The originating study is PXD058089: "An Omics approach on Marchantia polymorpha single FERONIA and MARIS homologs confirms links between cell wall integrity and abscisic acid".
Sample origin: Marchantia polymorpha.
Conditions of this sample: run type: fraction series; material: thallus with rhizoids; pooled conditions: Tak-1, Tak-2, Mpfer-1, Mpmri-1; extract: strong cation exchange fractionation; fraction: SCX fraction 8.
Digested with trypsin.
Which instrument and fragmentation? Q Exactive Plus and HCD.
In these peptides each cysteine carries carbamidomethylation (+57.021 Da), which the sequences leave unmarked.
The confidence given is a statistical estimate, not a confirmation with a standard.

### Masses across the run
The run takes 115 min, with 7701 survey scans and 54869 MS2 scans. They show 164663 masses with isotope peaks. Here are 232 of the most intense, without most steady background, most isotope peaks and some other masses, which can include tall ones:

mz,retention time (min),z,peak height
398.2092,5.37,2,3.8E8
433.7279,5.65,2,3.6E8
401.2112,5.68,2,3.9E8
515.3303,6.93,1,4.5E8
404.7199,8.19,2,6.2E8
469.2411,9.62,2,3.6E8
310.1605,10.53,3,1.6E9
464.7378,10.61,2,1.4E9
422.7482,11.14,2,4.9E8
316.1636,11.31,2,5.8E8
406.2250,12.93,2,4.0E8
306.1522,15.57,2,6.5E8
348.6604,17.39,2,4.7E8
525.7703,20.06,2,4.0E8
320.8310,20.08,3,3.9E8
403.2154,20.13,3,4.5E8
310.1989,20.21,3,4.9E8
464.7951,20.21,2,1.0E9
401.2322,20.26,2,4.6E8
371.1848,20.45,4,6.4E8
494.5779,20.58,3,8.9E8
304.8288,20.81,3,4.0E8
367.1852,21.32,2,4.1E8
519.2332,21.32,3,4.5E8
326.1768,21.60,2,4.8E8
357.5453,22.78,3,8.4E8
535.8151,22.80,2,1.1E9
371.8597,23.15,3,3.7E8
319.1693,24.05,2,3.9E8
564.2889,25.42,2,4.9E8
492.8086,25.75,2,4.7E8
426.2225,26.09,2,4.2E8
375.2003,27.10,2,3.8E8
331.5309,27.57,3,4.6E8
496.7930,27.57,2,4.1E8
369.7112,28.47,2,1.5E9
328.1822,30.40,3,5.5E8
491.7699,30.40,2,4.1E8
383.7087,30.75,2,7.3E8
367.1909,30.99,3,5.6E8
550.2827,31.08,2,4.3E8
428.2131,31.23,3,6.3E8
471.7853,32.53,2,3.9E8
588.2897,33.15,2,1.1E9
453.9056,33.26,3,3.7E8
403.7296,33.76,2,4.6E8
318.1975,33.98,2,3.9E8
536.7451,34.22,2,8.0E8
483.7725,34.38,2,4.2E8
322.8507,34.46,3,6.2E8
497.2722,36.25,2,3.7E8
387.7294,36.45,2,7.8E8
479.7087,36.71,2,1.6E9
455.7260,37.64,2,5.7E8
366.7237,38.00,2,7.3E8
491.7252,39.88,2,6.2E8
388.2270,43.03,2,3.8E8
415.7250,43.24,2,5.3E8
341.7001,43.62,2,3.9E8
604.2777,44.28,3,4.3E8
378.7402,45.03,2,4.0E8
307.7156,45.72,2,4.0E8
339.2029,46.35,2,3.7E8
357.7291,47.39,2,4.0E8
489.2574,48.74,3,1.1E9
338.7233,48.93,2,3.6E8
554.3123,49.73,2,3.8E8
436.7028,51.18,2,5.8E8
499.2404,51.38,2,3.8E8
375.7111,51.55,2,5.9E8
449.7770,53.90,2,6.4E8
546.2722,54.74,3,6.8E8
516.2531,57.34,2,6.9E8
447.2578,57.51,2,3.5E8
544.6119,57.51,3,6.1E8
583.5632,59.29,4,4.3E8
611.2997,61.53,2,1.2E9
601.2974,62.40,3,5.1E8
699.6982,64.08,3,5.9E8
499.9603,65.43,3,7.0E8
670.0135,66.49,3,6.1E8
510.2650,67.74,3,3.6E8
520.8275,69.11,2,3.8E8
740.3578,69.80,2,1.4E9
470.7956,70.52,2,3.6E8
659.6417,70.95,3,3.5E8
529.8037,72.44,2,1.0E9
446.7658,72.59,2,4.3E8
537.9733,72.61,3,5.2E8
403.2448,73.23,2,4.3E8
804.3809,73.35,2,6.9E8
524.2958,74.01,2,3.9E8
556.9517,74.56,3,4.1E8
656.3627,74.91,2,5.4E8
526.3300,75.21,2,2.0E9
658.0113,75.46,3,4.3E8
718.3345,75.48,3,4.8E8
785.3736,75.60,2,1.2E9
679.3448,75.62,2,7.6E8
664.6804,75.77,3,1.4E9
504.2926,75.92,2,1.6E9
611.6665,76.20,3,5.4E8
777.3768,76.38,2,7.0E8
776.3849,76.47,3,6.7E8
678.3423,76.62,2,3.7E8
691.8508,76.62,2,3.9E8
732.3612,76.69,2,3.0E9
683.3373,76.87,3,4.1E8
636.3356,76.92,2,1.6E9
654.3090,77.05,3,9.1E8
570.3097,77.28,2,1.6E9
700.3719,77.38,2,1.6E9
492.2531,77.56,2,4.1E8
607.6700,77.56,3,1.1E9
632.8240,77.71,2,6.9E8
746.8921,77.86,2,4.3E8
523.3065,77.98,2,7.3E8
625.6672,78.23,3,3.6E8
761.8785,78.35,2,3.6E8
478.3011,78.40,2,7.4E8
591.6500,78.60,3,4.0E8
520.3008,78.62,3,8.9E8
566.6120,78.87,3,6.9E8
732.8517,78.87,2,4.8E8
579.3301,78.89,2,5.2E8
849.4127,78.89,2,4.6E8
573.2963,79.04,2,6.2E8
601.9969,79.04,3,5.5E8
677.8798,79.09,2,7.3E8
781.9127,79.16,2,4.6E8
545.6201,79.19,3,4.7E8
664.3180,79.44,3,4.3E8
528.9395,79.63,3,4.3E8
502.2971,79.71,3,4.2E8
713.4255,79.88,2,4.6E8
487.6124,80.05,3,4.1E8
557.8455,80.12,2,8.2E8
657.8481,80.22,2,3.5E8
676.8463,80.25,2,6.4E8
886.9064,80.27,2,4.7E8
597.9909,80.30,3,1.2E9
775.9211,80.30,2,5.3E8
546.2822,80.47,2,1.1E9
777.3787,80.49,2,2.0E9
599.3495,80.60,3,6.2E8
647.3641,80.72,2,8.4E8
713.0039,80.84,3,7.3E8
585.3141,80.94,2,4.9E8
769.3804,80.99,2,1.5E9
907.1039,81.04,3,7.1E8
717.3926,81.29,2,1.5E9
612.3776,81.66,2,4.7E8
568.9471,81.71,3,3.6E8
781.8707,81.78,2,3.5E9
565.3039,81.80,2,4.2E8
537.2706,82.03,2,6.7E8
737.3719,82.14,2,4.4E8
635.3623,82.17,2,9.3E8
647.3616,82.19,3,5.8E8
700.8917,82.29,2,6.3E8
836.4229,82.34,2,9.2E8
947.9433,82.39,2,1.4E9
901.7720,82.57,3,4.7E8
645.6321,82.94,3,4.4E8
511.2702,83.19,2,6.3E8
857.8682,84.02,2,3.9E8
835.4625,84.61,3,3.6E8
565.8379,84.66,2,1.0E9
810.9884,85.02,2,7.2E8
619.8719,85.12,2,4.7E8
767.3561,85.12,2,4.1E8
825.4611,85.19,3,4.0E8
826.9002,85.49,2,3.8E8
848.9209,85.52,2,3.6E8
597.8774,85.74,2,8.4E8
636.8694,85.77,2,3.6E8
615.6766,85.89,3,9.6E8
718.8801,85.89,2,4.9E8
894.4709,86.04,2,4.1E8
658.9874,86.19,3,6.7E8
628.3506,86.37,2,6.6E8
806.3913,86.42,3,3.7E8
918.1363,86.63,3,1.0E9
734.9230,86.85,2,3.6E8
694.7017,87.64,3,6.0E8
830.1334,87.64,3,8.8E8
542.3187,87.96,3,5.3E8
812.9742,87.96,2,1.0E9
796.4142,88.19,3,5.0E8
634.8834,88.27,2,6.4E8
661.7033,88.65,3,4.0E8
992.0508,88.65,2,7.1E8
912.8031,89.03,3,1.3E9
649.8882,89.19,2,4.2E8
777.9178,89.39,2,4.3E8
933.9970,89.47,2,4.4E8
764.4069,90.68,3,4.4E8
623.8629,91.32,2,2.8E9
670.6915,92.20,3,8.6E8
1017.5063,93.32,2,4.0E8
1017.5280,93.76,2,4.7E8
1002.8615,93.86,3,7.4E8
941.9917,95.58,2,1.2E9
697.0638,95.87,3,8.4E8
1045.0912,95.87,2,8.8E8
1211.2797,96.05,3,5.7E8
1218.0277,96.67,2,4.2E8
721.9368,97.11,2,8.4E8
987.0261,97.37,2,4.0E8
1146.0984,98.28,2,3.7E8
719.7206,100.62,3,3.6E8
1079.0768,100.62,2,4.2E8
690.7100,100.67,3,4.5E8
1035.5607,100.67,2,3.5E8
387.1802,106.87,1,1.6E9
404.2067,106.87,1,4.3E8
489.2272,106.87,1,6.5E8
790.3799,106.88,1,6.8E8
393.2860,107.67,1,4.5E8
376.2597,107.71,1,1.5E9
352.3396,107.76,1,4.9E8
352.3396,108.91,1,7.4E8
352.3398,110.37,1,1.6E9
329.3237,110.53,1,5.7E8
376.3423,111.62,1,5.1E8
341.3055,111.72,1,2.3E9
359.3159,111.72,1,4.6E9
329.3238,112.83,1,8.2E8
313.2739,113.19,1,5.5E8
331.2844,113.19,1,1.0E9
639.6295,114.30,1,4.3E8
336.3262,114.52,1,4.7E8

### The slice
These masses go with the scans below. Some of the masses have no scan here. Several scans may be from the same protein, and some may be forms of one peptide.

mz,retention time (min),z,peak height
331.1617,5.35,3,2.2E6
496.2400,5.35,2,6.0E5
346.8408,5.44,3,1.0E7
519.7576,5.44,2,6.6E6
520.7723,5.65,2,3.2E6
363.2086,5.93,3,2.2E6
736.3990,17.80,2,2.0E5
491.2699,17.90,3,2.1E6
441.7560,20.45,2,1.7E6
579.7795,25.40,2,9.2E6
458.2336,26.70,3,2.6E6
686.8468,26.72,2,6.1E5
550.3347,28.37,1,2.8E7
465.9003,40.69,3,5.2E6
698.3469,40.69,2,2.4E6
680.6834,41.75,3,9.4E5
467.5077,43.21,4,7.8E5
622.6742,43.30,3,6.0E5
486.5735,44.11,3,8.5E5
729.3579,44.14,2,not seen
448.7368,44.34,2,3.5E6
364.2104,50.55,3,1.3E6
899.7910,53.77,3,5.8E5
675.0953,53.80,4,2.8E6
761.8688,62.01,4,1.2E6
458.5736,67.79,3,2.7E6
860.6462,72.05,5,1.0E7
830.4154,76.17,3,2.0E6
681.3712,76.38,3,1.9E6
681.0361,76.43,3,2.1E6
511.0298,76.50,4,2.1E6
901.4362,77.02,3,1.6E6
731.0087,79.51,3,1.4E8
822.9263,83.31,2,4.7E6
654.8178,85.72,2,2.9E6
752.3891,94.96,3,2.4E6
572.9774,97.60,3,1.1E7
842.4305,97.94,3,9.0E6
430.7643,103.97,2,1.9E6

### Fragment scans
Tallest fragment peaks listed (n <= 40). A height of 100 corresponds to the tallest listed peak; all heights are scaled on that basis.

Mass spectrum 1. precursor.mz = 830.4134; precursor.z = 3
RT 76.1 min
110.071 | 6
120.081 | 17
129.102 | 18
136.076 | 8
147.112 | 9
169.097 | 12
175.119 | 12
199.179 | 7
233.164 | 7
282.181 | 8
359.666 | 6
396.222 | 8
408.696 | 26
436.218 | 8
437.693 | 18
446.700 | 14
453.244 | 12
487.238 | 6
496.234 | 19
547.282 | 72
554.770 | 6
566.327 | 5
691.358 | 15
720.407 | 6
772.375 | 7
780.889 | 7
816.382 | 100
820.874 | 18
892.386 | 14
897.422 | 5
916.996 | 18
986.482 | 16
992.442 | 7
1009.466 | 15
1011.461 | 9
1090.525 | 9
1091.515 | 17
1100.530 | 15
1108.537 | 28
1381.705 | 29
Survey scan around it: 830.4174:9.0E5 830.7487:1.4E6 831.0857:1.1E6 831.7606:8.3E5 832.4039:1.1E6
Annotated peaks: 175.119 y1 +R, 547.282 y5, 816.382 y8 +PGD, 408.696 y8++, 986.482 y10 +GL, 1100.530 y11 +N, 1381.705 y14 +PAL, 691.358 y14++, 1009.466 b11, 1108.537 b12 +V, 554.770 b12++, 780.889 b17++, 359.666 b8-H2O++, 892.386 b10-H2O, 446.700 b10-H2O++, 992.442 b11-NH3, 496.234 b11-H2O++, 1090.525 b12-H2O, 1091.515 b12-NH3, 772.375 b17-NH3++, 169.097 int(AP), 282.181 int(PAL), 396.222 int(PALN), 453.244 int(PALNG), 566.327 int(PALNGL), 110.071 imm. H
Putative peptide: QHSGAPSASSVVPALNGLPGDPSTSR
Posterior probability: 90%
Other candidates: none close

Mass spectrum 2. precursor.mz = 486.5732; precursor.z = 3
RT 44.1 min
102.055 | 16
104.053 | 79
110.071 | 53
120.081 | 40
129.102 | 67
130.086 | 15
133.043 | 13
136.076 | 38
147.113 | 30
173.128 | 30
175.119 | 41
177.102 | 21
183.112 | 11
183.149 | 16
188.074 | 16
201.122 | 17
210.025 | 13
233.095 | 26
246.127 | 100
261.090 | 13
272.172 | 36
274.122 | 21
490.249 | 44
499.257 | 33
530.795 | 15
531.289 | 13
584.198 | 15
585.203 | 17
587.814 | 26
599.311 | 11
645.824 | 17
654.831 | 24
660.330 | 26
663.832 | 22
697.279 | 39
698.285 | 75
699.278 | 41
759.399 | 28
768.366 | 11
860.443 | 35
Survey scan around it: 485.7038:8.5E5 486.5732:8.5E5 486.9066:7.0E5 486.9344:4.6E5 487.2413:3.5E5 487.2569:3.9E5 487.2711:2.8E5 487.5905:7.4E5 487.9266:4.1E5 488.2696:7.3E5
Annotated peaks: 175.119 y1 +R, 531.289 y4 +EQV, 660.330 y5 +E, 759.399 y6 +V, 860.443 y7 +T, 499.257 y8++ +H, 599.311 y10++ +TV, 663.832 y11++ +E, 261.090 b2 +ME, 490.249 y8-H2O++, 654.831 y11-H2O++, 233.095 a2, 102.055 imm. E, 104.053 imm. M, 110.071 imm. H
Putative peptide: METVHTVEEQVR
Posterior probability: 99%
Other candidates: none close

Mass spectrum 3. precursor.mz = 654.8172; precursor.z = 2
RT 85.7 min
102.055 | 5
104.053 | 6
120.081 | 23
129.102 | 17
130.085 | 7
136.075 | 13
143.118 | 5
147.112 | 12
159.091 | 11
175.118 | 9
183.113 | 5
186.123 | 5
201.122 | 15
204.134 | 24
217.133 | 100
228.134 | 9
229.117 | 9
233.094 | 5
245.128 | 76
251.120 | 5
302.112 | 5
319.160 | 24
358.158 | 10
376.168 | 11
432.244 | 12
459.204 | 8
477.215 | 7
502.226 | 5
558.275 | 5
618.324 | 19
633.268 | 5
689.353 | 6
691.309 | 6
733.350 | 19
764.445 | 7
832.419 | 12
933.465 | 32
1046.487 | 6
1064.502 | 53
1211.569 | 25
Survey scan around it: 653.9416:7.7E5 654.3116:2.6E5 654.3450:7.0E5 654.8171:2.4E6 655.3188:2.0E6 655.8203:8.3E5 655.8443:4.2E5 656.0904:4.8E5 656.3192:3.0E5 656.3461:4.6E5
Annotated peaks: no ion series assigned
Putative peptide: no peptide assigned

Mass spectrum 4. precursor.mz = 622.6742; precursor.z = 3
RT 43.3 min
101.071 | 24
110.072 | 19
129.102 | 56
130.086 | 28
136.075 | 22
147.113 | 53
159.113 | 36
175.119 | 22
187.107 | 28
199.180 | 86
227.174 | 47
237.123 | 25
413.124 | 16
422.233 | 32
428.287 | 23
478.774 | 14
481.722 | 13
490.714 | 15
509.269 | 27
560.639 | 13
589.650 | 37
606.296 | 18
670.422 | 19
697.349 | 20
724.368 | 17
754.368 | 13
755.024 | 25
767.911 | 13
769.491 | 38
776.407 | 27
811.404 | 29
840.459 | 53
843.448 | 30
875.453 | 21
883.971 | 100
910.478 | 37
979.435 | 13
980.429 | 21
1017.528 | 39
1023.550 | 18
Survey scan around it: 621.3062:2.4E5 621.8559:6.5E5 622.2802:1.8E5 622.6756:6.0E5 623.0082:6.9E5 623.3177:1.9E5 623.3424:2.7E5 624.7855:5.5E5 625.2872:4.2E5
Annotated peaks: 147.113 y1 +K, 843.448 y7, 422.233 y7++, 478.774 y8++ +L, 840.459 y15++, 560.639 y15+++, 883.971 y16++ +S, 589.650 y16+++, 187.107 b2 +VS, 910.478 b9, 1023.550 b10 +L, 129.102 y1-H2O, 130.086 y1-NH3, 767.911 y13-NH3++, 875.453 y16-NH3++, 159.113 a2, 697.349 int(PKDENL), 101.071 imm. Q
Putative peptide: VSGAQRPVDLPKDENLK
Posterior probability: 90%
Other candidates: none close

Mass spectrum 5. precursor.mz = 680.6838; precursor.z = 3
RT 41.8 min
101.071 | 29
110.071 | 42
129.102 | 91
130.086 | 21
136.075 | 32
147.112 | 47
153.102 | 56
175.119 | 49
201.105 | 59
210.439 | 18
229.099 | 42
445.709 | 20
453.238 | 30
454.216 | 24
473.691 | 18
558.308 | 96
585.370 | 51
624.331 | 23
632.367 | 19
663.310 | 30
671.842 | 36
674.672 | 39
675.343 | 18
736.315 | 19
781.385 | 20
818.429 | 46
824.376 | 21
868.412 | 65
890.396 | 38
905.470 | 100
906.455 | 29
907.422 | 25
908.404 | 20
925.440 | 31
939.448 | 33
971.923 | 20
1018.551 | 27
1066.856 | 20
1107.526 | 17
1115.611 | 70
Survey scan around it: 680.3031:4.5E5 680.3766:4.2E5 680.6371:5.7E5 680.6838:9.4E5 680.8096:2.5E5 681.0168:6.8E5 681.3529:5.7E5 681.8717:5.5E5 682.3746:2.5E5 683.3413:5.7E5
Annotated peaks: 175.119 y1 +R, 632.367 y5, 818.429 y7 +GE, 905.470 y8 +S, 453.238 y8++, 1018.551 y9 +L, 1115.611 y10 +P, 558.308 y10++, 824.376 b8, 925.440 b9 +T, 736.315 b7-NH3, 907.422 b9-H2O, 908.404 b9-NH3, 454.216 b9-H2O++, 101.071 a1, 674.672 precursor-H2O+++, 110.071 imm. H
Putative peptide: QETSHVAATPLSGEEISKR
Posterior probability: 90%
Other candidates: none close

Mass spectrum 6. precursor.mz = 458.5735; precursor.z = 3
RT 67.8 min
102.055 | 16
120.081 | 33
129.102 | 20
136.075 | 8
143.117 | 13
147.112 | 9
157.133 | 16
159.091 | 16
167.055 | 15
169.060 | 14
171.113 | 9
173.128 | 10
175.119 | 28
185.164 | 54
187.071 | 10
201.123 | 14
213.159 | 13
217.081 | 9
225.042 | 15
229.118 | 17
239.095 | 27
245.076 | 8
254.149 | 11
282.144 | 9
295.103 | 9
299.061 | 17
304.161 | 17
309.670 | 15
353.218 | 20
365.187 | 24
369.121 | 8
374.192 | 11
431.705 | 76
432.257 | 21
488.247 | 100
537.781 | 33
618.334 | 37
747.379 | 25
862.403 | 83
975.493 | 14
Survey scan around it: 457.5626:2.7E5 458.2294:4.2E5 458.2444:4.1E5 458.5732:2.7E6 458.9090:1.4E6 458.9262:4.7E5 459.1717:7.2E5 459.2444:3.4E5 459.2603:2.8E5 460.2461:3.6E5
Annotated peaks: 175.119 y1 +R, 304.161 y2 +E, 432.257 y3 +K, 618.334 y4 +W, 309.670 y4++, 747.379 y5 +E, 374.192 y5++, 862.403 y6 +D, 431.705 y6++, 975.493 y7 +I, 488.247 y7++, 537.781 y8++ +V, 187.071 b2 +EG, 365.187 y5-H2O++, 169.060 b2-H2O, 282.144 b3-H2O, 102.055 a1, 143.117 int(GL-CO), 171.113 int(GL), 185.164 int(LV-CO), 201.123 int(ID-CO), 213.159 int(LV), 217.081 int(DE-CO), 229.118 int(ID), 245.076 int(DE), 159.091 imm. W
Putative peptide: EGLVIDEWKER
Posterior probability: 99%
Other candidates: none close

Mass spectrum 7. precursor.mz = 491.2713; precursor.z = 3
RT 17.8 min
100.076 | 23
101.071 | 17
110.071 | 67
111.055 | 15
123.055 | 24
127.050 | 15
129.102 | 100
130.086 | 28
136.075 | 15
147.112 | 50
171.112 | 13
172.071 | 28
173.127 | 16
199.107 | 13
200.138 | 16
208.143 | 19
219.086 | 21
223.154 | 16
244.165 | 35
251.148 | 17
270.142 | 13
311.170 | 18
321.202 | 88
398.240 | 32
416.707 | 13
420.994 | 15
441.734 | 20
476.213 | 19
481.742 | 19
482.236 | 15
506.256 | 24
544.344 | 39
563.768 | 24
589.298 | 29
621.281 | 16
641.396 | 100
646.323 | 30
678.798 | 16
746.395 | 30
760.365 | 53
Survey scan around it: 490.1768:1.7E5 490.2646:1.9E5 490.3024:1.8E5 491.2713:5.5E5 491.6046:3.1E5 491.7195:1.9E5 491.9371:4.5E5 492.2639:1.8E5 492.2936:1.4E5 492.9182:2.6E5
Annotated peaks: 147.112 y1 +K, 244.165 y2 +P, 544.344 y5 +TAK, 641.396 y6 +P, 321.202 y6++, 476.213 b4, 589.298 b5 +L, 646.323 b6 +G, 760.365 b7 +N, 129.102 y1-H2O, 130.086 y1-NH3, 171.112 int(LG), 172.071 int(GN), 199.107 int(PT), 200.138 int(AK), 270.142 int(APT), 398.240 int(PTAK)
Putative peptide: KM(ox)EALGNAPTAKPK
Posterior probability: 99%
Other candidates: none close

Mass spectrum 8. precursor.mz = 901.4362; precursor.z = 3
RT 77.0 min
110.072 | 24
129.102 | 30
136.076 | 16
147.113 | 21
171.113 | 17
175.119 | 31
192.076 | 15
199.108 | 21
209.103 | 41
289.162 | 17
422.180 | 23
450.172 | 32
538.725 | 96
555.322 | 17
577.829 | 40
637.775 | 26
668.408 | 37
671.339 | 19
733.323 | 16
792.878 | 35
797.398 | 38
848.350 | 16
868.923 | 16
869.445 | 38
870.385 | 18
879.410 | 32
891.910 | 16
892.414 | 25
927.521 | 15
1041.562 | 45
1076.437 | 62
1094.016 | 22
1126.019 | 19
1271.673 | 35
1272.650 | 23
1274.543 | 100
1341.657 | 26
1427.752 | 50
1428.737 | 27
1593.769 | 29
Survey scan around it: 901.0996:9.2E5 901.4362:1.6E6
Annotated peaks: 175.119 y1 +R, 289.162 y2 +N, 733.323 y6, 848.350 y7 +D, 1076.437 y9 +PM, 538.725 y9++, 1274.543 y11 +PT, 637.775 y11++, 555.322 b5, 668.408 b6 +L, 927.521 b9 +STA, 1041.562 b10 +N, 577.829 b11++ +L, 1427.752 b14 +GSE, 171.113 int(LG), 199.108 int(PT)
Putative peptide: RGDILLSTANLGSEPTPMDSNQDNR picked at isotope +1
Posterior probability: 90%
Other candidates: none close

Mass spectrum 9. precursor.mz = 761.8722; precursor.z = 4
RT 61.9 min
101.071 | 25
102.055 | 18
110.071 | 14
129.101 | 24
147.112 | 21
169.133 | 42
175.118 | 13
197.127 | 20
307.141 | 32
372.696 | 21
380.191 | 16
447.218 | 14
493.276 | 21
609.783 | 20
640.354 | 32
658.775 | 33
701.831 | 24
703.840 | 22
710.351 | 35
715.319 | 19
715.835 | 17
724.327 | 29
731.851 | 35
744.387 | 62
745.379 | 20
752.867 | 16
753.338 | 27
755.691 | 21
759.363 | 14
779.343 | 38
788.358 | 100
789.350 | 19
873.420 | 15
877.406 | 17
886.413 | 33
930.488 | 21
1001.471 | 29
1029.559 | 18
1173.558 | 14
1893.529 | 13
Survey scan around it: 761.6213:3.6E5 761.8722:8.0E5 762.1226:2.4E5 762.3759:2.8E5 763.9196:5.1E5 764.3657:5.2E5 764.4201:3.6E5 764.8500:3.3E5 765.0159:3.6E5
Annotated peaks: 147.112 y1 +K, 447.218 y4 +AND, 744.387 y7 +PSL, 372.696 y7++, 873.420 y8 +E, 1001.471 y10 +GA, 1173.558 y12 +AT, 724.327 b15++, 788.358 b16++ +Q, 886.413 b18++ +PV, 129.101 y1-H2O, 658.775 b14-H2O++, 715.319 b15-H2O++, 779.343 b16-H2O++, 877.406 b18-H2O++, 102.055 a1, 169.133 int(PV-CO), 197.127 int(PV), 380.191 int(LHE), 101.071 imm. Q, 110.071 imm. H
Putative peptide: EGASGNLHEHGSSALQPVVATGAEPSLANDK picked at isotope +1
Posterior probability: 90%
Other candidates: none close

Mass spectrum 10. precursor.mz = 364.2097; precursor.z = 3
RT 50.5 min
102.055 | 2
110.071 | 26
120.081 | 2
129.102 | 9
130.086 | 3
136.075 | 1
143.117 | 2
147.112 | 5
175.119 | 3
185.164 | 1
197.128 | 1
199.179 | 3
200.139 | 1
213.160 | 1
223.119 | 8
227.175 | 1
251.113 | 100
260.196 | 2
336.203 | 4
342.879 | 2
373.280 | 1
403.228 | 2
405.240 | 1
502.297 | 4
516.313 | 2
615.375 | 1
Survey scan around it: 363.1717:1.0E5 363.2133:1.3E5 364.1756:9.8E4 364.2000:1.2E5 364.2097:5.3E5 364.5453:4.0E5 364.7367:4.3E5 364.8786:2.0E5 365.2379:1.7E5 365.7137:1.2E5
Annotated peaks: 147.112 y1 +K, 260.196 y2 +L, 373.280 y3 +L, 200.139 b2 +AK, 129.102 y1-H2O, 130.086 y1-NH3, 342.879 precursor-CH4SO+++, 102.055 imm. E
Putative peptide: AKELEM(ox)LLK
Posterior probability: 65%
Other candidates: none close

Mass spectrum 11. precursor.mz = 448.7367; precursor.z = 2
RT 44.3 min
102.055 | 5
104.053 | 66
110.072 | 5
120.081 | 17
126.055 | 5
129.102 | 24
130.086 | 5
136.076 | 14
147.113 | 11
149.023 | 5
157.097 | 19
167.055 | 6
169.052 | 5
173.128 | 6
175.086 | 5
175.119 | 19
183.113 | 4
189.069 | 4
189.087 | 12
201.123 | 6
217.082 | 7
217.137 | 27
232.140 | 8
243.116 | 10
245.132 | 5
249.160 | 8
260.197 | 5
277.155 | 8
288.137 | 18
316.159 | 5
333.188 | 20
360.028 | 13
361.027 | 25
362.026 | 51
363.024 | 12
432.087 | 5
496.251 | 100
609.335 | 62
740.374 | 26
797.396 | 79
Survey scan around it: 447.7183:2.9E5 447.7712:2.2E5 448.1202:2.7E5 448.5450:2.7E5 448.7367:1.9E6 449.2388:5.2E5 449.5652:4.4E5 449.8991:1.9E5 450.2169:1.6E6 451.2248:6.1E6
Annotated peaks: 175.119 y1 +R, 232.140 y2 +G, 333.188 y3 +T, 496.251 y4 +Y, 609.335 y5 +I, 740.374 y6 +M, 797.396 y7 +G, 157.097 b2 +VG, 288.137 b3 +M, 316.159 y3-NH3, 129.102 a2, 189.069 int(GM), 217.137 int(MI-CO), 245.132 int(MI), 249.160 int(IY-CO), 277.155 int(IY), 104.053 imm. M, 136.076 imm. Y
Putative peptide: VGMIYTGR
Posterior probability: 99%
Other candidates: none close

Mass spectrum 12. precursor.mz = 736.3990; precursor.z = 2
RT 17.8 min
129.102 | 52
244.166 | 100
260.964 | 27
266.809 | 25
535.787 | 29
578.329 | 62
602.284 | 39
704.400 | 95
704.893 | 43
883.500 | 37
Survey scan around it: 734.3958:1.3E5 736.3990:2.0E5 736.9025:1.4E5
Annotated peaks: 244.166 y2 +PK, 883.500 y9, 129.102 y1-H2O, 704.400 precursor-CH4SO++
Putative peptide: KM(ox)EALGNAPTAKPK
Posterior probability: 60%
Other candidates: none close

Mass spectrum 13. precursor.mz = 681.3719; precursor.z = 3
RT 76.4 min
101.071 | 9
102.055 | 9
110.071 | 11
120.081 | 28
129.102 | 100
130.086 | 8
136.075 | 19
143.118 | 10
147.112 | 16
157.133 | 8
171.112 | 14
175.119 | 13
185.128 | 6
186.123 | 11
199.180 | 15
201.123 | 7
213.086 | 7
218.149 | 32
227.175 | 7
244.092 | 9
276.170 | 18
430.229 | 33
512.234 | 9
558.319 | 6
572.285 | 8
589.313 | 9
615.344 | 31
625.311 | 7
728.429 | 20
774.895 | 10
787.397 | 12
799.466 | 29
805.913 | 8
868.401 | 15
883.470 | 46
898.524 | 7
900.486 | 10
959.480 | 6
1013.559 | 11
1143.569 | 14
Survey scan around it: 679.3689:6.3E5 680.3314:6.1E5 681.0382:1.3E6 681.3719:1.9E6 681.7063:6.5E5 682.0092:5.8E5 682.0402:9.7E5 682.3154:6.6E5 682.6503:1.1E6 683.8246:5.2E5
Annotated peaks: 147.112 y1 +K, 218.149 y2 +A, 430.229 y4 +PD, 558.319 y5 +K, 615.344 y6 +G, 728.429 y7 +I, 799.466 y8 +A, 898.524 y9 +V, 1013.559 y10 +D, 883.470 y17++, 589.313 y17+++, 276.170 b2 +KF, 787.397 b7, 900.486 b8 +I, 1143.569 b10 +QD, 572.285 b10++, 129.102 y1-H2O, 130.086 y1-NH3, 201.123 y2-NH3, 143.118 int(GL-CO), 157.133 int(AI-CO), 171.112 int(GL), 185.128 int(AI), 186.123 int(GK), 213.086 int(PN(deam)), 244.092 int(QD), 512.234 int(PN(deam)GLE), 101.071 imm. Q, 102.055 imm. E, 120.081 imm. F
Putative peptide: KFPN(deam)GLEIQDVAIGKPDAK picked at isotope +1
Posterior probability: 90%
Other candidates: none close

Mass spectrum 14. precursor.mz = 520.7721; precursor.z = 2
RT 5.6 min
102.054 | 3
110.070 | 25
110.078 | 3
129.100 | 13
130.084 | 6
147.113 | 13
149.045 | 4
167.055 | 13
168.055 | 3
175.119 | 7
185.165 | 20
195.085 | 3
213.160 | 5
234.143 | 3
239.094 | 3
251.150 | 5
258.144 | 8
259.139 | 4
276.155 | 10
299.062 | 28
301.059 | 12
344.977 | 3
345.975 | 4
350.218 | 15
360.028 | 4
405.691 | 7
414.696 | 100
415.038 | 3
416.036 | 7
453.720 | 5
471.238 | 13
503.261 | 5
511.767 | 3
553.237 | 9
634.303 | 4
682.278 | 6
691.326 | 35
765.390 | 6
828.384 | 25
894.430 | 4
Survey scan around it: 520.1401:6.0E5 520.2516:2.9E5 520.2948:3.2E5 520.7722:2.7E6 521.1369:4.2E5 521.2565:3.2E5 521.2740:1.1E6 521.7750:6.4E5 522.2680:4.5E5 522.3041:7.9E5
Annotated peaks: 147.113 y1 +K, 276.155 y2 +E, 634.303 y5 +TQE, 691.326 y6 +G, 828.384 y7 +H, 414.696 y7++, 471.238 y8++ +L, 213.160 b2 +VL, 350.218 b3 +H, 765.390 b7, 894.430 b8 +E, 129.100 y1-H2O, 130.084 y1-NH3, 258.144 y2-H2O, 405.691 y7-H2O++, 185.165 a2, 511.767 precursor-H2O++, 195.085 int(HG), 251.150 int(LH), 102.054 imm. E, 110.070 imm. H
Putative peptide: VLHGTQEEK
Posterior probability: 99%
Other candidates: none close

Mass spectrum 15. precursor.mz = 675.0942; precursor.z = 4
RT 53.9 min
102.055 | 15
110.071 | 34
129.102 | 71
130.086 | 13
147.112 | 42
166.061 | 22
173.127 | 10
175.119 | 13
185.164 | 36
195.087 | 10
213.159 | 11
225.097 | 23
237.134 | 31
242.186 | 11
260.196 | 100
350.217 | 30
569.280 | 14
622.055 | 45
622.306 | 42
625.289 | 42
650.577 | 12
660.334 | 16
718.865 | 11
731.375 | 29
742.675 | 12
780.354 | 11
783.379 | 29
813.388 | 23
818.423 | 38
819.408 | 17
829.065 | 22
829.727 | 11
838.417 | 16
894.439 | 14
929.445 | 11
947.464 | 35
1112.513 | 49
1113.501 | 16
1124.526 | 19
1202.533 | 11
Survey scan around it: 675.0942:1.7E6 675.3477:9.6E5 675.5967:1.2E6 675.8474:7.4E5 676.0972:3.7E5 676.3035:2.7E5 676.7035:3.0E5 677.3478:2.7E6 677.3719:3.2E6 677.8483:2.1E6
Compared with scan 14, the neutral mass is about 1656.82 Da heavier. Recurring here: that scan's b2, b3, b8 and y1.
Annotated peaks: 147.112 y1 +K, 260.196 y2 +L, 818.423 y7, 947.464 y8 +E, 731.375 y13++, 838.417 y15++ +DV, 783.379 y21+++, 829.065 y22+++ +H, 622.055 y22++++, 213.159 b2 +VL, 350.217 b3 +H, 894.439 b8, 569.280 b10++ +KD, 718.865 b13++ +VTV, 819.408 b15++ +SN, 813.388 b22+++, 129.102 y1-H2O, 130.086 y1-NH3, 242.186 y2-H2O, 929.445 y8-H2O, 622.306 y11-H2O++, 660.334 b12-H2O++, 185.164 a2, 195.087 int(HG), 102.055 imm. E, 110.071 imm. H
Putative peptide: VLHGTQEEKDVTVSNLEGEKEDLK
Posterior probability: 99%
Other candidates: none close

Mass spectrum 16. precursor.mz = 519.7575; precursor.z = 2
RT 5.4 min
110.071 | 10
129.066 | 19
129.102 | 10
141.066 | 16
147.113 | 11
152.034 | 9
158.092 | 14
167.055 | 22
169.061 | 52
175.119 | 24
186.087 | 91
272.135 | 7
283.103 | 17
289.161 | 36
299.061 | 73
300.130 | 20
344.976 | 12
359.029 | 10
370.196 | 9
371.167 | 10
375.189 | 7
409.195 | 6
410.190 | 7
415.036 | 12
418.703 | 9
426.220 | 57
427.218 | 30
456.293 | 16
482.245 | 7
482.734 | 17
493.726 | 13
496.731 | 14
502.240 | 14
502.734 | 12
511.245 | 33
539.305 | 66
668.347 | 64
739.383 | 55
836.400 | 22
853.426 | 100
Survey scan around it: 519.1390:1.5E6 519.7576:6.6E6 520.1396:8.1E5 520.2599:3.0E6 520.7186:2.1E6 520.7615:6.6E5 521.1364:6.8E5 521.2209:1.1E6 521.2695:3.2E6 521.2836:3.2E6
Annotated peaks: 175.119 y1 +R, 289.161 y2 +N, 426.220 y3 +H, 539.305 y4 +L, 668.347 y5 +E, 739.383 y6 +A, 370.196 y6++, 853.426 y7 +N, 427.218 y7++, 186.087 b2 +GQ, 300.130 b3 +N, 371.167 b4 +A, 409.195 y3-NH3, 836.400 y7-NH3, 418.703 y7-NH3++, 482.245 y8-H2O++, 482.734 y8-NH3++, 169.061 b2-NH3, 283.103 b3-NH3, 158.092 a2, 272.135 a3, 511.245 precursor-NH3++, 110.071 imm. H
Putative peptide: GQNAELHNR
Posterior probability: 99%
Other candidates: none close

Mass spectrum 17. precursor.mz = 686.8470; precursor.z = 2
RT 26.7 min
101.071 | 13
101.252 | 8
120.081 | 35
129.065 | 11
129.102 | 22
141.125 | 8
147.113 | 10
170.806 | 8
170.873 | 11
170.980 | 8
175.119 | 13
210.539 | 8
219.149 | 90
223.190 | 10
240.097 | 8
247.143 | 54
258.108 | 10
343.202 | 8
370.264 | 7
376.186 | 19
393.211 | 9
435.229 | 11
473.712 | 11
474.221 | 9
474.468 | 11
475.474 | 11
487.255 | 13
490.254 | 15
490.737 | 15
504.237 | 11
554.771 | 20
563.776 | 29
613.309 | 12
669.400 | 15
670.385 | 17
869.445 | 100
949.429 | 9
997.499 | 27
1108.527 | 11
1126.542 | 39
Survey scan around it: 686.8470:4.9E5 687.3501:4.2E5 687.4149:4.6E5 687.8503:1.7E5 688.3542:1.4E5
Annotated peaks: 147.113 y1 +K, 487.255 y4 +PNE, 869.445 y7 +PER, 435.229 y7++, 997.499 y8 +Q, 1126.542 y9 +E, 563.776 y9++, 613.309 y10++ +V, 247.143 b2 +FV, 376.186 b3 +E, 504.237 b4 +Q, 129.102 y1-H2O, 490.254 y8-H2O++, 490.737 y8-NH3++, 1108.527 y9-H2O, 554.771 y9-H2O++, 219.149 a2, 240.097 int(EQ-H2O), 258.108 int(EQ), 101.071 imm. Q, 120.081 imm. F
Putative peptide: FVEQPERPNEK
Posterior probability: 99%
Other candidates: none close

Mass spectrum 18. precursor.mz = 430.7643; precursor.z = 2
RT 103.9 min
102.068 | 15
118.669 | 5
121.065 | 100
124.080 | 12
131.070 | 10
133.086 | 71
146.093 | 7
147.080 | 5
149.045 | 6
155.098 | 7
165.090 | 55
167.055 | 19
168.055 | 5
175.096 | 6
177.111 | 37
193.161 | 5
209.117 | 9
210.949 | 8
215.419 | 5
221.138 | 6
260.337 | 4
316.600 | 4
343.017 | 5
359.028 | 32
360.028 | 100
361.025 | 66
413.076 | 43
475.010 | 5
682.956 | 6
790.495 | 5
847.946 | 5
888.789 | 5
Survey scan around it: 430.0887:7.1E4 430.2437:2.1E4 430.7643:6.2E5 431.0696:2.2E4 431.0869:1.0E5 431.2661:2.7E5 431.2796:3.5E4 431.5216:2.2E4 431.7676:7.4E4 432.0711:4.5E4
Annotated peaks: no ion series assigned
Putative peptide: none found

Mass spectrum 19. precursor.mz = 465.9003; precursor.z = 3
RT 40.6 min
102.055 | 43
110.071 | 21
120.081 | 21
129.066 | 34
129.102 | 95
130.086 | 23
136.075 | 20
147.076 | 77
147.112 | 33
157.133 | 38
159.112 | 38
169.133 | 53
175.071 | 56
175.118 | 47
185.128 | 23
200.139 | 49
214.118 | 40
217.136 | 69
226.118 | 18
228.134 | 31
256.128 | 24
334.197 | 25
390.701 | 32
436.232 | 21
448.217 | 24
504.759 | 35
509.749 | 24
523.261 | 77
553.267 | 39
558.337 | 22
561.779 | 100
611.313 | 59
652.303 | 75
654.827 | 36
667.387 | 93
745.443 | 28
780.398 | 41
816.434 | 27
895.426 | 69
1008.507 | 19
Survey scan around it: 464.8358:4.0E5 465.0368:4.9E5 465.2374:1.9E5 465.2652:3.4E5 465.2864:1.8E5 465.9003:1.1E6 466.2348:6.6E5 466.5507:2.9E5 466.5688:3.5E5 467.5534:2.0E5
Annotated peaks: 175.118 y1 +R, 436.232 y3 +FN, 523.261 y4 +S, 652.303 y5 +E, 780.398 y6 +K, 390.701 y6++, 895.426 y7 +D, 448.217 y7++, 1008.507 y8 +L, 504.759 y8++, 561.779 y9++ +N, 611.313 y10++ +V, 654.827 y11++ +S, 175.071 b2 +SS, 553.267 y9-NH3++, 256.128 b3-H2O, 147.076 a2, 200.139 int(NL-CO), 214.118 int(VN), 228.134 int(NL), 102.055 imm. E, 120.081 imm. F
Putative peptide: SSVNLDKESFNR
Posterior probability: 99%
Other candidates: none close

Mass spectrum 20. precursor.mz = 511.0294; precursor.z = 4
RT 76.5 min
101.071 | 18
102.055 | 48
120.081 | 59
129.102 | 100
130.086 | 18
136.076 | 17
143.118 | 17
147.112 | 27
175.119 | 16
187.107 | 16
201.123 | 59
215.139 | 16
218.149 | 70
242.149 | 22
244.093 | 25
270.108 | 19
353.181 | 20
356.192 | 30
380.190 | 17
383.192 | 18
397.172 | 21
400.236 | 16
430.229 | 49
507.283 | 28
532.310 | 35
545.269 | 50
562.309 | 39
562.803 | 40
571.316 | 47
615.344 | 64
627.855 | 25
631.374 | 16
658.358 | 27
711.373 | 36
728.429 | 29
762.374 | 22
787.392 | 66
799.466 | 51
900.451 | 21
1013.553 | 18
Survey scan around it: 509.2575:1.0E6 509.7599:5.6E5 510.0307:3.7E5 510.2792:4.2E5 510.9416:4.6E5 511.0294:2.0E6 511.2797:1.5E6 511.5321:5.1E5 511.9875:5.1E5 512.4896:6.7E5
Annotated peaks: 147.112 y1 +K, 218.149 y2 +A, 430.229 y4 +PD, 615.344 y6 +GK, 728.429 y7 +I, 799.466 y8 +A, 400.236 y8++, 1013.553 y10 +DV, 507.283 y10++, 571.316 y11++ +Q, 627.855 y12++ +I, 545.269 b5, 658.358 b6 +L, 787.392 b7 +E, 129.102 y1-H2O, 130.086 y1-NH3, 201.123 y2-NH3, 562.309 y11-H2O++, 562.803 y11-NH3++, 356.192 b3-NH3, 242.149 int(IQ), 244.093 int(QD), 270.108 int(PN(deam)G), 383.192 int(PN(deam)GL), 101.071 imm. Q, 102.055 imm. E, 120.081 imm. F
Putative peptide: KFPN(deam)GLEIQDVAIGKPDAK
Posterior probability: 95%
Other candidates: none close

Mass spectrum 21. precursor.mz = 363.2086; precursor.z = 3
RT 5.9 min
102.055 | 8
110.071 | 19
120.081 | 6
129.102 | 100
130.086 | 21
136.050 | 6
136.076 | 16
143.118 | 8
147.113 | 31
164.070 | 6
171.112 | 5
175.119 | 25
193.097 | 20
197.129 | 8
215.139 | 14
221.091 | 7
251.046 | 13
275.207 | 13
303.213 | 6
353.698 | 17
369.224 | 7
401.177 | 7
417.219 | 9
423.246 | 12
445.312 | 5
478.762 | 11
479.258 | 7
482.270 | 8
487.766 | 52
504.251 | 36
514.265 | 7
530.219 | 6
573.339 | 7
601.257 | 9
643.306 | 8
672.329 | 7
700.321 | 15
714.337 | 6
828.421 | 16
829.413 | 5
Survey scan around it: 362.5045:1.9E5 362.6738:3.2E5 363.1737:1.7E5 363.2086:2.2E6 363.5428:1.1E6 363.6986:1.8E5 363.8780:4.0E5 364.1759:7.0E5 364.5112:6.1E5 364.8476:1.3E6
Annotated peaks: 147.113 y1 +K, 275.207 y2 +K, 445.312 y4 +AV, 423.246 y7++ +RDE, 487.766 y8++ +E, 514.265 b4, 643.306 b5 +E, 714.337 b6 +A, 129.102 y1-H2O, 130.086 y1-NH3, 478.762 y8-H2O++, 479.258 y8-NH3++, 215.139 a2, 401.177 int(ERD), 530.219 int(ERDE), 102.055 imm. E
Putative peptide: LERDEAVKK
Posterior probability: 99%
Other candidates: none close

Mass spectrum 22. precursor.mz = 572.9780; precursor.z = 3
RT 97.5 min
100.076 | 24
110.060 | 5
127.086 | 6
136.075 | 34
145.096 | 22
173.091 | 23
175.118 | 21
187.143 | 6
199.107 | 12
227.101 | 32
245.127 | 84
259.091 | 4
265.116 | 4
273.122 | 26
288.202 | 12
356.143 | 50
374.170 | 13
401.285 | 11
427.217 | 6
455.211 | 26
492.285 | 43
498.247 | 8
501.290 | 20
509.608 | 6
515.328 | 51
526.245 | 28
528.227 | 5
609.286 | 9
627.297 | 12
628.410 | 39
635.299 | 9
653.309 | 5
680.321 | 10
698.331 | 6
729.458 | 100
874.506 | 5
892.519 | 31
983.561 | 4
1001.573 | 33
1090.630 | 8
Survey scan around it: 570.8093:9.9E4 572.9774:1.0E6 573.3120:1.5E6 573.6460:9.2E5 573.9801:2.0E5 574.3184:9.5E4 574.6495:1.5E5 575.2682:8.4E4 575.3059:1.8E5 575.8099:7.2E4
Annotated peaks: no ion series assigned
Putative peptide: no peptide assigned

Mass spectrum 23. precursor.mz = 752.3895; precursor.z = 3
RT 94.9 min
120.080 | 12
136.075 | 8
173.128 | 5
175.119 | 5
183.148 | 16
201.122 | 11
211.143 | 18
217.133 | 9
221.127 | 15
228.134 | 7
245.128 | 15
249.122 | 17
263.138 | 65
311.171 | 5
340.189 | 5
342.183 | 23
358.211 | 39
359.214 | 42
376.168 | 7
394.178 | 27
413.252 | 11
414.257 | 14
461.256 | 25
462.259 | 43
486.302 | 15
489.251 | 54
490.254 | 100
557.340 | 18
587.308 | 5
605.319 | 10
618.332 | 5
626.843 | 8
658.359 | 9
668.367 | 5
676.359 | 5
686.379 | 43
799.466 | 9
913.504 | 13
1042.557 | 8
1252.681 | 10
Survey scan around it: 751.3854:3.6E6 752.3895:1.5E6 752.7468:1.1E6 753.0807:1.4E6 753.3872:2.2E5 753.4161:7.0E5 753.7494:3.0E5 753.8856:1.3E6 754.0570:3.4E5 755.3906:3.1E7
Annotated peaks: no ion series assigned
Putative peptide: not identified

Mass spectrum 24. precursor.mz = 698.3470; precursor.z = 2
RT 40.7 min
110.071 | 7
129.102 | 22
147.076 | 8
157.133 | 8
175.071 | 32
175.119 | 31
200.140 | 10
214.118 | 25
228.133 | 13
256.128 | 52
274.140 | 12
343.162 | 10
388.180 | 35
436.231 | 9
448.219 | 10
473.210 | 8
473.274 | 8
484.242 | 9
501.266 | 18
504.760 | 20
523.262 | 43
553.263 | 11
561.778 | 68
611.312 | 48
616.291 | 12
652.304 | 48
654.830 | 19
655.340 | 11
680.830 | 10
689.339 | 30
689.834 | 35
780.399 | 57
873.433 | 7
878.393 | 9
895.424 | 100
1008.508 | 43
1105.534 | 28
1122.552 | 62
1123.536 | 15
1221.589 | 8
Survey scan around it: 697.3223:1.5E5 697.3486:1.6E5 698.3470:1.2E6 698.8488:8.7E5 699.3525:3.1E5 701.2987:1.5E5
The same neutral mass as scan 19, at another charge and at about the same time. Shared peaks include scan 19's y6, y7, y7++, y8, y8++, y9++, y10++ and y11++.
Annotated peaks: 175.119 y1 +R, 436.231 y3 +FN, 523.262 y4 +S, 652.304 y5 +E, 780.399 y6 +K, 895.424 y7 +D, 448.219 y7++, 1008.508 y8 +L, 504.760 y8++, 1122.552 y9 +N, 561.778 y9++, 611.312 y10++ +V, 654.830 y11++ +S, 175.071 b2 +SS, 274.140 b3 +V, 388.180 b4 +N, 501.266 b5 +L, 616.291 b6 +D, 873.433 b8 +KE, 878.393 y7-NH3, 1105.534 y9-NH3, 553.263 y9-NH3++, 256.128 b3-H2O, 484.242 b5-NH3, 147.076 a2, 473.274 a5, 689.339 precursor-H2O++, 689.834 precursor-NH3++, 200.140 int(NL-CO), 214.118 int(VN), 228.133 int(NL), 343.162 int(NLD)
Putative peptide: SSVNLDKESFNR
Posterior probability: 99%
Other candidates: none close

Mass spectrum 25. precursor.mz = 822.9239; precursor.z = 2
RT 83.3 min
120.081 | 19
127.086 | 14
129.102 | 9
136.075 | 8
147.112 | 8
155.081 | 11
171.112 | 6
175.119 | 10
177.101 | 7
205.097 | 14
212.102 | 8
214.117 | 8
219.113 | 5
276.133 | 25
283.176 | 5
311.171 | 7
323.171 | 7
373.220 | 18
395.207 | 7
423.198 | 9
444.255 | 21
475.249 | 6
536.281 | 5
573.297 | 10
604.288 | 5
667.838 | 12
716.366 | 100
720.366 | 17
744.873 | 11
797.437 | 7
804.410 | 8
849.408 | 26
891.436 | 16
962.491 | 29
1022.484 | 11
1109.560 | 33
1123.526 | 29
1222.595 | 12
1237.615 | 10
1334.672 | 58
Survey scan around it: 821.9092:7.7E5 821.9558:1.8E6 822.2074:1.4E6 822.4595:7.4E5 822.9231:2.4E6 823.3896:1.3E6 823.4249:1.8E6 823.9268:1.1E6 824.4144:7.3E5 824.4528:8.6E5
Annotated peaks: 175.119 y1 +R, 373.220 y3 +PT, 444.255 y4 +A, 573.297 y5 +E, 720.366 y6 +F, 849.408 y7 +E, 962.491 y8 +L, 1109.560 y9 +F, 1237.615 y10 +Q, 1334.672 y11 +P, 667.838 y11++, 716.366 y12++ +P, 744.873 y13++ +G, 214.117 b3 +VGG, 311.171 b4 +P, 536.281 b6 +PQ, 129.102 a2, 283.176 a4, 127.086 int(GP-CO), 155.081 int(GP), 212.102 int(GGP), 323.171 int(PPQ), 120.081 imm. F
Putative peptide: VGGPPQFLEFEAPTR
Posterior probability: 99%
Other candidates: none close
Likely also present: GFAFVTMSTVEEAQK/2 at m/z 822.90, with 147.112 y1, 205.097 b2, 276.133 b3, 423.198 b4, 475.249 y4, 604.288 y5, 804.410 y7, 891.436 y8, 1022.484 y9, 1123.526 y10, 1222.595 y11

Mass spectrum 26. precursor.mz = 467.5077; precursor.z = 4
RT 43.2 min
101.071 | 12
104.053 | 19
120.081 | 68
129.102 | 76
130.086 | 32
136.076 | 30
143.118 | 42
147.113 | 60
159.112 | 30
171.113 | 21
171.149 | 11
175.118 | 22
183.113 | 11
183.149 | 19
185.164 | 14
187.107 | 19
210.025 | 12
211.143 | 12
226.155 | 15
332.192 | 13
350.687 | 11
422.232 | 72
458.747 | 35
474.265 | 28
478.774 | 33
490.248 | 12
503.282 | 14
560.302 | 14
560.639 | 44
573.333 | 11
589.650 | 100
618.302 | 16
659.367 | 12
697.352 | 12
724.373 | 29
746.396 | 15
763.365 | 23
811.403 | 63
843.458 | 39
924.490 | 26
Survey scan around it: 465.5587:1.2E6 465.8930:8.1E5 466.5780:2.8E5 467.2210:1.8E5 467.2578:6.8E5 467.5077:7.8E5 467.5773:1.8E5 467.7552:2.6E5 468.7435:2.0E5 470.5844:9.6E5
Annotated peaks: 147.113 y1 +K, 503.282 y4 +ENL, 746.396 y6 +KD, 843.458 y7 +P, 422.232 y7++, 478.774 y8++ +L, 560.639 y15+++, 589.650 y16+++ +S, 187.107 b2 +VS, 129.102 y1-H2O, 130.086 y1-NH3, 159.112 a2, 183.149 int(LP-CO), 211.143 int(LP), 226.155 int(PK), 697.352 int(PKDENL), 101.071 imm. Q
Putative peptide: VSGAQRPVDLPKDENLK picked at isotope +1
Posterior probability: 98%
Other candidates: none close

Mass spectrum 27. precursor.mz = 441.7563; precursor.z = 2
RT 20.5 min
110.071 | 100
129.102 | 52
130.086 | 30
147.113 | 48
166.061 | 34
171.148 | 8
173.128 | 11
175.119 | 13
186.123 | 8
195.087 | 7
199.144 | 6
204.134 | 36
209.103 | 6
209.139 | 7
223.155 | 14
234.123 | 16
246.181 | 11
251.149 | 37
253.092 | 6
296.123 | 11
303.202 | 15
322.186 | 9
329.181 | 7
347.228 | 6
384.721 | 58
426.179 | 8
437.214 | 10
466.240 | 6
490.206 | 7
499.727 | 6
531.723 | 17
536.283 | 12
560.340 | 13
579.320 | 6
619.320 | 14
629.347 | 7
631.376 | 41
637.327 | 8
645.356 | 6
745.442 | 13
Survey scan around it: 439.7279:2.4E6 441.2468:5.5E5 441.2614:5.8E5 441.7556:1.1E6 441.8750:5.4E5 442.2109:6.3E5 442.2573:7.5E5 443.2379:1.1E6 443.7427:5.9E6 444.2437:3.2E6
Annotated peaks: 147.113 y1 +K, 246.181 y2 +V, 347.228 y3 +T, 745.442 y7, 195.087 b2 +HG, 437.214 b4 +EL, 536.283 b5 +V, 637.327 b6 +T, 129.102 y1-H2O, 130.086 y1-NH3, 619.320 b6-H2O, 110.071 imm. H
Putative peptide: HGELVTVK
Posterior probability: 99%
Other candidates: none close

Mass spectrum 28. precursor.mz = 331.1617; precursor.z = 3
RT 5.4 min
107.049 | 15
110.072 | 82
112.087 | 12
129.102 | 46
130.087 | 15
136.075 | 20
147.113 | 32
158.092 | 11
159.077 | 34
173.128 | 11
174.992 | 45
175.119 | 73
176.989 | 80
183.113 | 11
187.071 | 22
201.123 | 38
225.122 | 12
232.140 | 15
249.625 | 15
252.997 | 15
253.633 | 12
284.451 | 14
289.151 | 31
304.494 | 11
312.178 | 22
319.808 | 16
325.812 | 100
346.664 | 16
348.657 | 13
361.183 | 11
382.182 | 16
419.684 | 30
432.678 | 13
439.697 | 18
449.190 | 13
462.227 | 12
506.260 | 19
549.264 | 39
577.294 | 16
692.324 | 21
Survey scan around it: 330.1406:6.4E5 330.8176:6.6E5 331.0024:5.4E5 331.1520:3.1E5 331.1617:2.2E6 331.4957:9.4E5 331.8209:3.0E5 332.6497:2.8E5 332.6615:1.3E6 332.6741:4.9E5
Annotated peaks: 175.119 y1 +R, 312.178 y2 +H, 225.122 y3++ +H, 506.260 y4 +G, 253.633 y4++, 577.294 y5 +A, 289.151 y5++, 692.324 y6 +D, 346.664 y6++, 382.182 y7++ +A, 439.697 y8++ +D, 158.092 y1-NH3, 201.123 a2, 110.072 imm. H, 112.087 imm. R-NH3
Putative peptide: LDADAGHHR
Posterior probability: 99%
Other candidates: none close

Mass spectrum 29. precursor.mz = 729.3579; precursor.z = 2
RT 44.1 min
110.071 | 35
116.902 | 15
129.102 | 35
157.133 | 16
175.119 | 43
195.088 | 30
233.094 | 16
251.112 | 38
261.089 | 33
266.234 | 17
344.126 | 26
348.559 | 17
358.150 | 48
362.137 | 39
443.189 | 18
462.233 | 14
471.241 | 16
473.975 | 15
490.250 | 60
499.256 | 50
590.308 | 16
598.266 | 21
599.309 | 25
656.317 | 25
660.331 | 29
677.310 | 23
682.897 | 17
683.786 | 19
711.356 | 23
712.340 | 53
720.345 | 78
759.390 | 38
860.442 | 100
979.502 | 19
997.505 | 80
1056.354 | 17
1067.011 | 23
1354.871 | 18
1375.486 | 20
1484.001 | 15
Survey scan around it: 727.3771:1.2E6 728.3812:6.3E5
Same neutral mass as scan 2, in a different charge state and at about the same time. Recurring here: that scan's b2, y1, y5, y6, y7, y8++ and y10++.
Annotated peaks: 175.119 y1 +R, 660.331 y5, 759.390 y6 +V, 860.442 y7 +T, 997.505 y8 +H, 499.256 y8++, 599.309 y10++ +TV, 261.089 b2 +ME, 362.137 b3 +T, 598.266 b5 +VH, 979.502 y8-H2O, 490.250 y8-H2O++, 590.308 y10-H2O++, 344.126 b3-H2O, 443.189 b4-H2O, 233.094 a2, 720.345 precursor-H2O++, 110.071 imm. H
Putative peptide: METVHTVEEQVR
Posterior probability: 99%
Other candidates: none close

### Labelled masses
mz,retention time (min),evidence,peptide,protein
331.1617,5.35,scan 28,LDADAGHHR,Uncharacterized protein (A0AAF6AZ89)
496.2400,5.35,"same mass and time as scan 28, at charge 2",LDADAGHHR,Uncharacterized protein (A0AAF6AZ89)
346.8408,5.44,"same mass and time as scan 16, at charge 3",GQNAELHNR,Uncharacterized protein (A0AAF6AZ89)
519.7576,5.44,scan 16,GQNAELHNR,Uncharacterized protein (A0AAF6AZ89)
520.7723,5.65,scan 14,VLHGTQEEK,Uncharacterized protein (A0AAF6AZ89)
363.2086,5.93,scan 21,LERDEAVKK,Uncharacterized protein (A0AAF6AZ89)
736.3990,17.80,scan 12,KM(ox)EALGNAPTAKPK (uncertain),"FK506-binding protein (A0A176VMF6), if the peptide is right"
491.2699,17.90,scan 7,KM(ox)EALGNAPTAKPK,FK506-binding protein (A0A176VMF6)
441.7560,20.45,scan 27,HGELVTVK,Uncharacterized protein (A0AAF6BFM4)
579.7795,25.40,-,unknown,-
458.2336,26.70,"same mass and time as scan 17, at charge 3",FVEQPERPNEK,MSP domain-containing protein (A0AAF6B1M1)
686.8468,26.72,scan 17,FVEQPERPNEK,MSP domain-containing protein (A0AAF6B1M1)
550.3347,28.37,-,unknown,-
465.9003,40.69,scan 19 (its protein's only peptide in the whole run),SSVNLDKESFNR,SUZ domain-containing protein (A0A176WKB8) (rests on one peptide)
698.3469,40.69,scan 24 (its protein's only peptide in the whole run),SSVNLDKESFNR,SUZ domain-containing protein (A0A176WKB8) (rests on one peptide)
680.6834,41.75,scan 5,QETSHVAATPLSGEEISKR,Uncharacterized protein (A0AAF6BFM4)
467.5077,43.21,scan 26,VSGAQRPVDLPKDENLK picked at isotope +1,Uncharacterized protein (A0AAF6BFM4)
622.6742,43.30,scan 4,VSGAQRPVDLPKDENLK,Uncharacterized protein (A0AAF6BFM4)
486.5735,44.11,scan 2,METVHTVEEQVR,Uncharacterized protein (A0AAF6BFM4)
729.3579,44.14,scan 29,METVHTVEEQVR,Uncharacterized protein (A0AAF6BFM4)
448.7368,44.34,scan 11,VGMIYTGR,FK506-binding protein (A0A176VMF6)
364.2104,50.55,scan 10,AKELEM(ox)LLK (uncertain),"Uncharacterized protein (A0AAF6AZ89), if the peptide is right"
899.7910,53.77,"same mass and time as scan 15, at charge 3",VLHGTQEEKDVTVSNLEGEKEDLK,Uncharacterized protein (A0AAF6AZ89)
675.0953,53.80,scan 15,VLHGTQEEKDVTVSNLEGEKEDLK,Uncharacterized protein (A0AAF6AZ89)
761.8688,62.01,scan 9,EGASGNLHEHGSSALQPVVATGAEPSLANDK picked at isotope +1,Uncharacterized protein (A0AAF6BFM4)
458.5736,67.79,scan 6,EGLVIDEWKER,MSP domain-containing protein (A0AAF6B1M1)
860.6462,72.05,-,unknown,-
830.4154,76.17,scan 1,QHSGAPSASSVVPALNGLPGDPSTSR,MSP domain-containing protein (A0AAF6B1M1)
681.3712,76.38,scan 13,KFPN(deam)GLEIQDVAIGKPDAK picked at isotope +1,FK506-binding protein (A0A176VMF6)
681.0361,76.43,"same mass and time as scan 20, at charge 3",KFPN(deam)GLEIQDVAIGKPDAK,FK506-binding protein (A0A176VMF6)
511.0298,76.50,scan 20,KFPN(deam)GLEIQDVAIGKPDAK,FK506-binding protein (A0A176VMF6)
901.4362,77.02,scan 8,RGDILLSTANLGSEPTPMDSNQDNR picked at isotope +1,Uncharacterized protein (A0AAF6BFM4)
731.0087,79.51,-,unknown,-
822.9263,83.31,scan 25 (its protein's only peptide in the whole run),VGGPPQFLEFEAPTR,Rieske domain-containing protein (A0A176WK24) (rests on one peptide)
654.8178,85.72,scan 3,unknown,-
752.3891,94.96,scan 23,unknown,-
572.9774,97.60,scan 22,unknown,-
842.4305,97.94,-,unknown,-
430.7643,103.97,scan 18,unknown,-

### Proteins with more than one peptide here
- Scans 1, 6 and 17: 3 peptides of MSP domain-containing protein (Mp_3g16880, A0AAF6B1M1). These scans cover residues 31-56, 139-149 and 233-243 of its 258 residues.
- Scans 2, 4, 5, 8, 9, 26, 27 and 29: 6 peptides of Uncharacterized protein (Mp_5g06580, A0AAF6BFM4). These scans cover residues 1871-1882, 3295-3311, 6489-6513, 6777-6795, 7735-7742 and 7891-7921 of its 7993 residues.
- Scans 7, 11, 13 and 20: 3 peptides of FK506-binding protein (AXG93_3719s1300, A0A176VMF6). These scans cover residues 214-227, 371-389 and 397-404 of its 482 residues. Scan 12 may belong here too.
- Scans 14, 15, 16, 21 and 28: 5 peptides of Uncharacterized protein (Mp_3g10040, A0AAF6AZ89). These scans cover residues 98-106, 262-270, 282-305 and 460-468 of its 560 residues. Scan 10 may belong here too.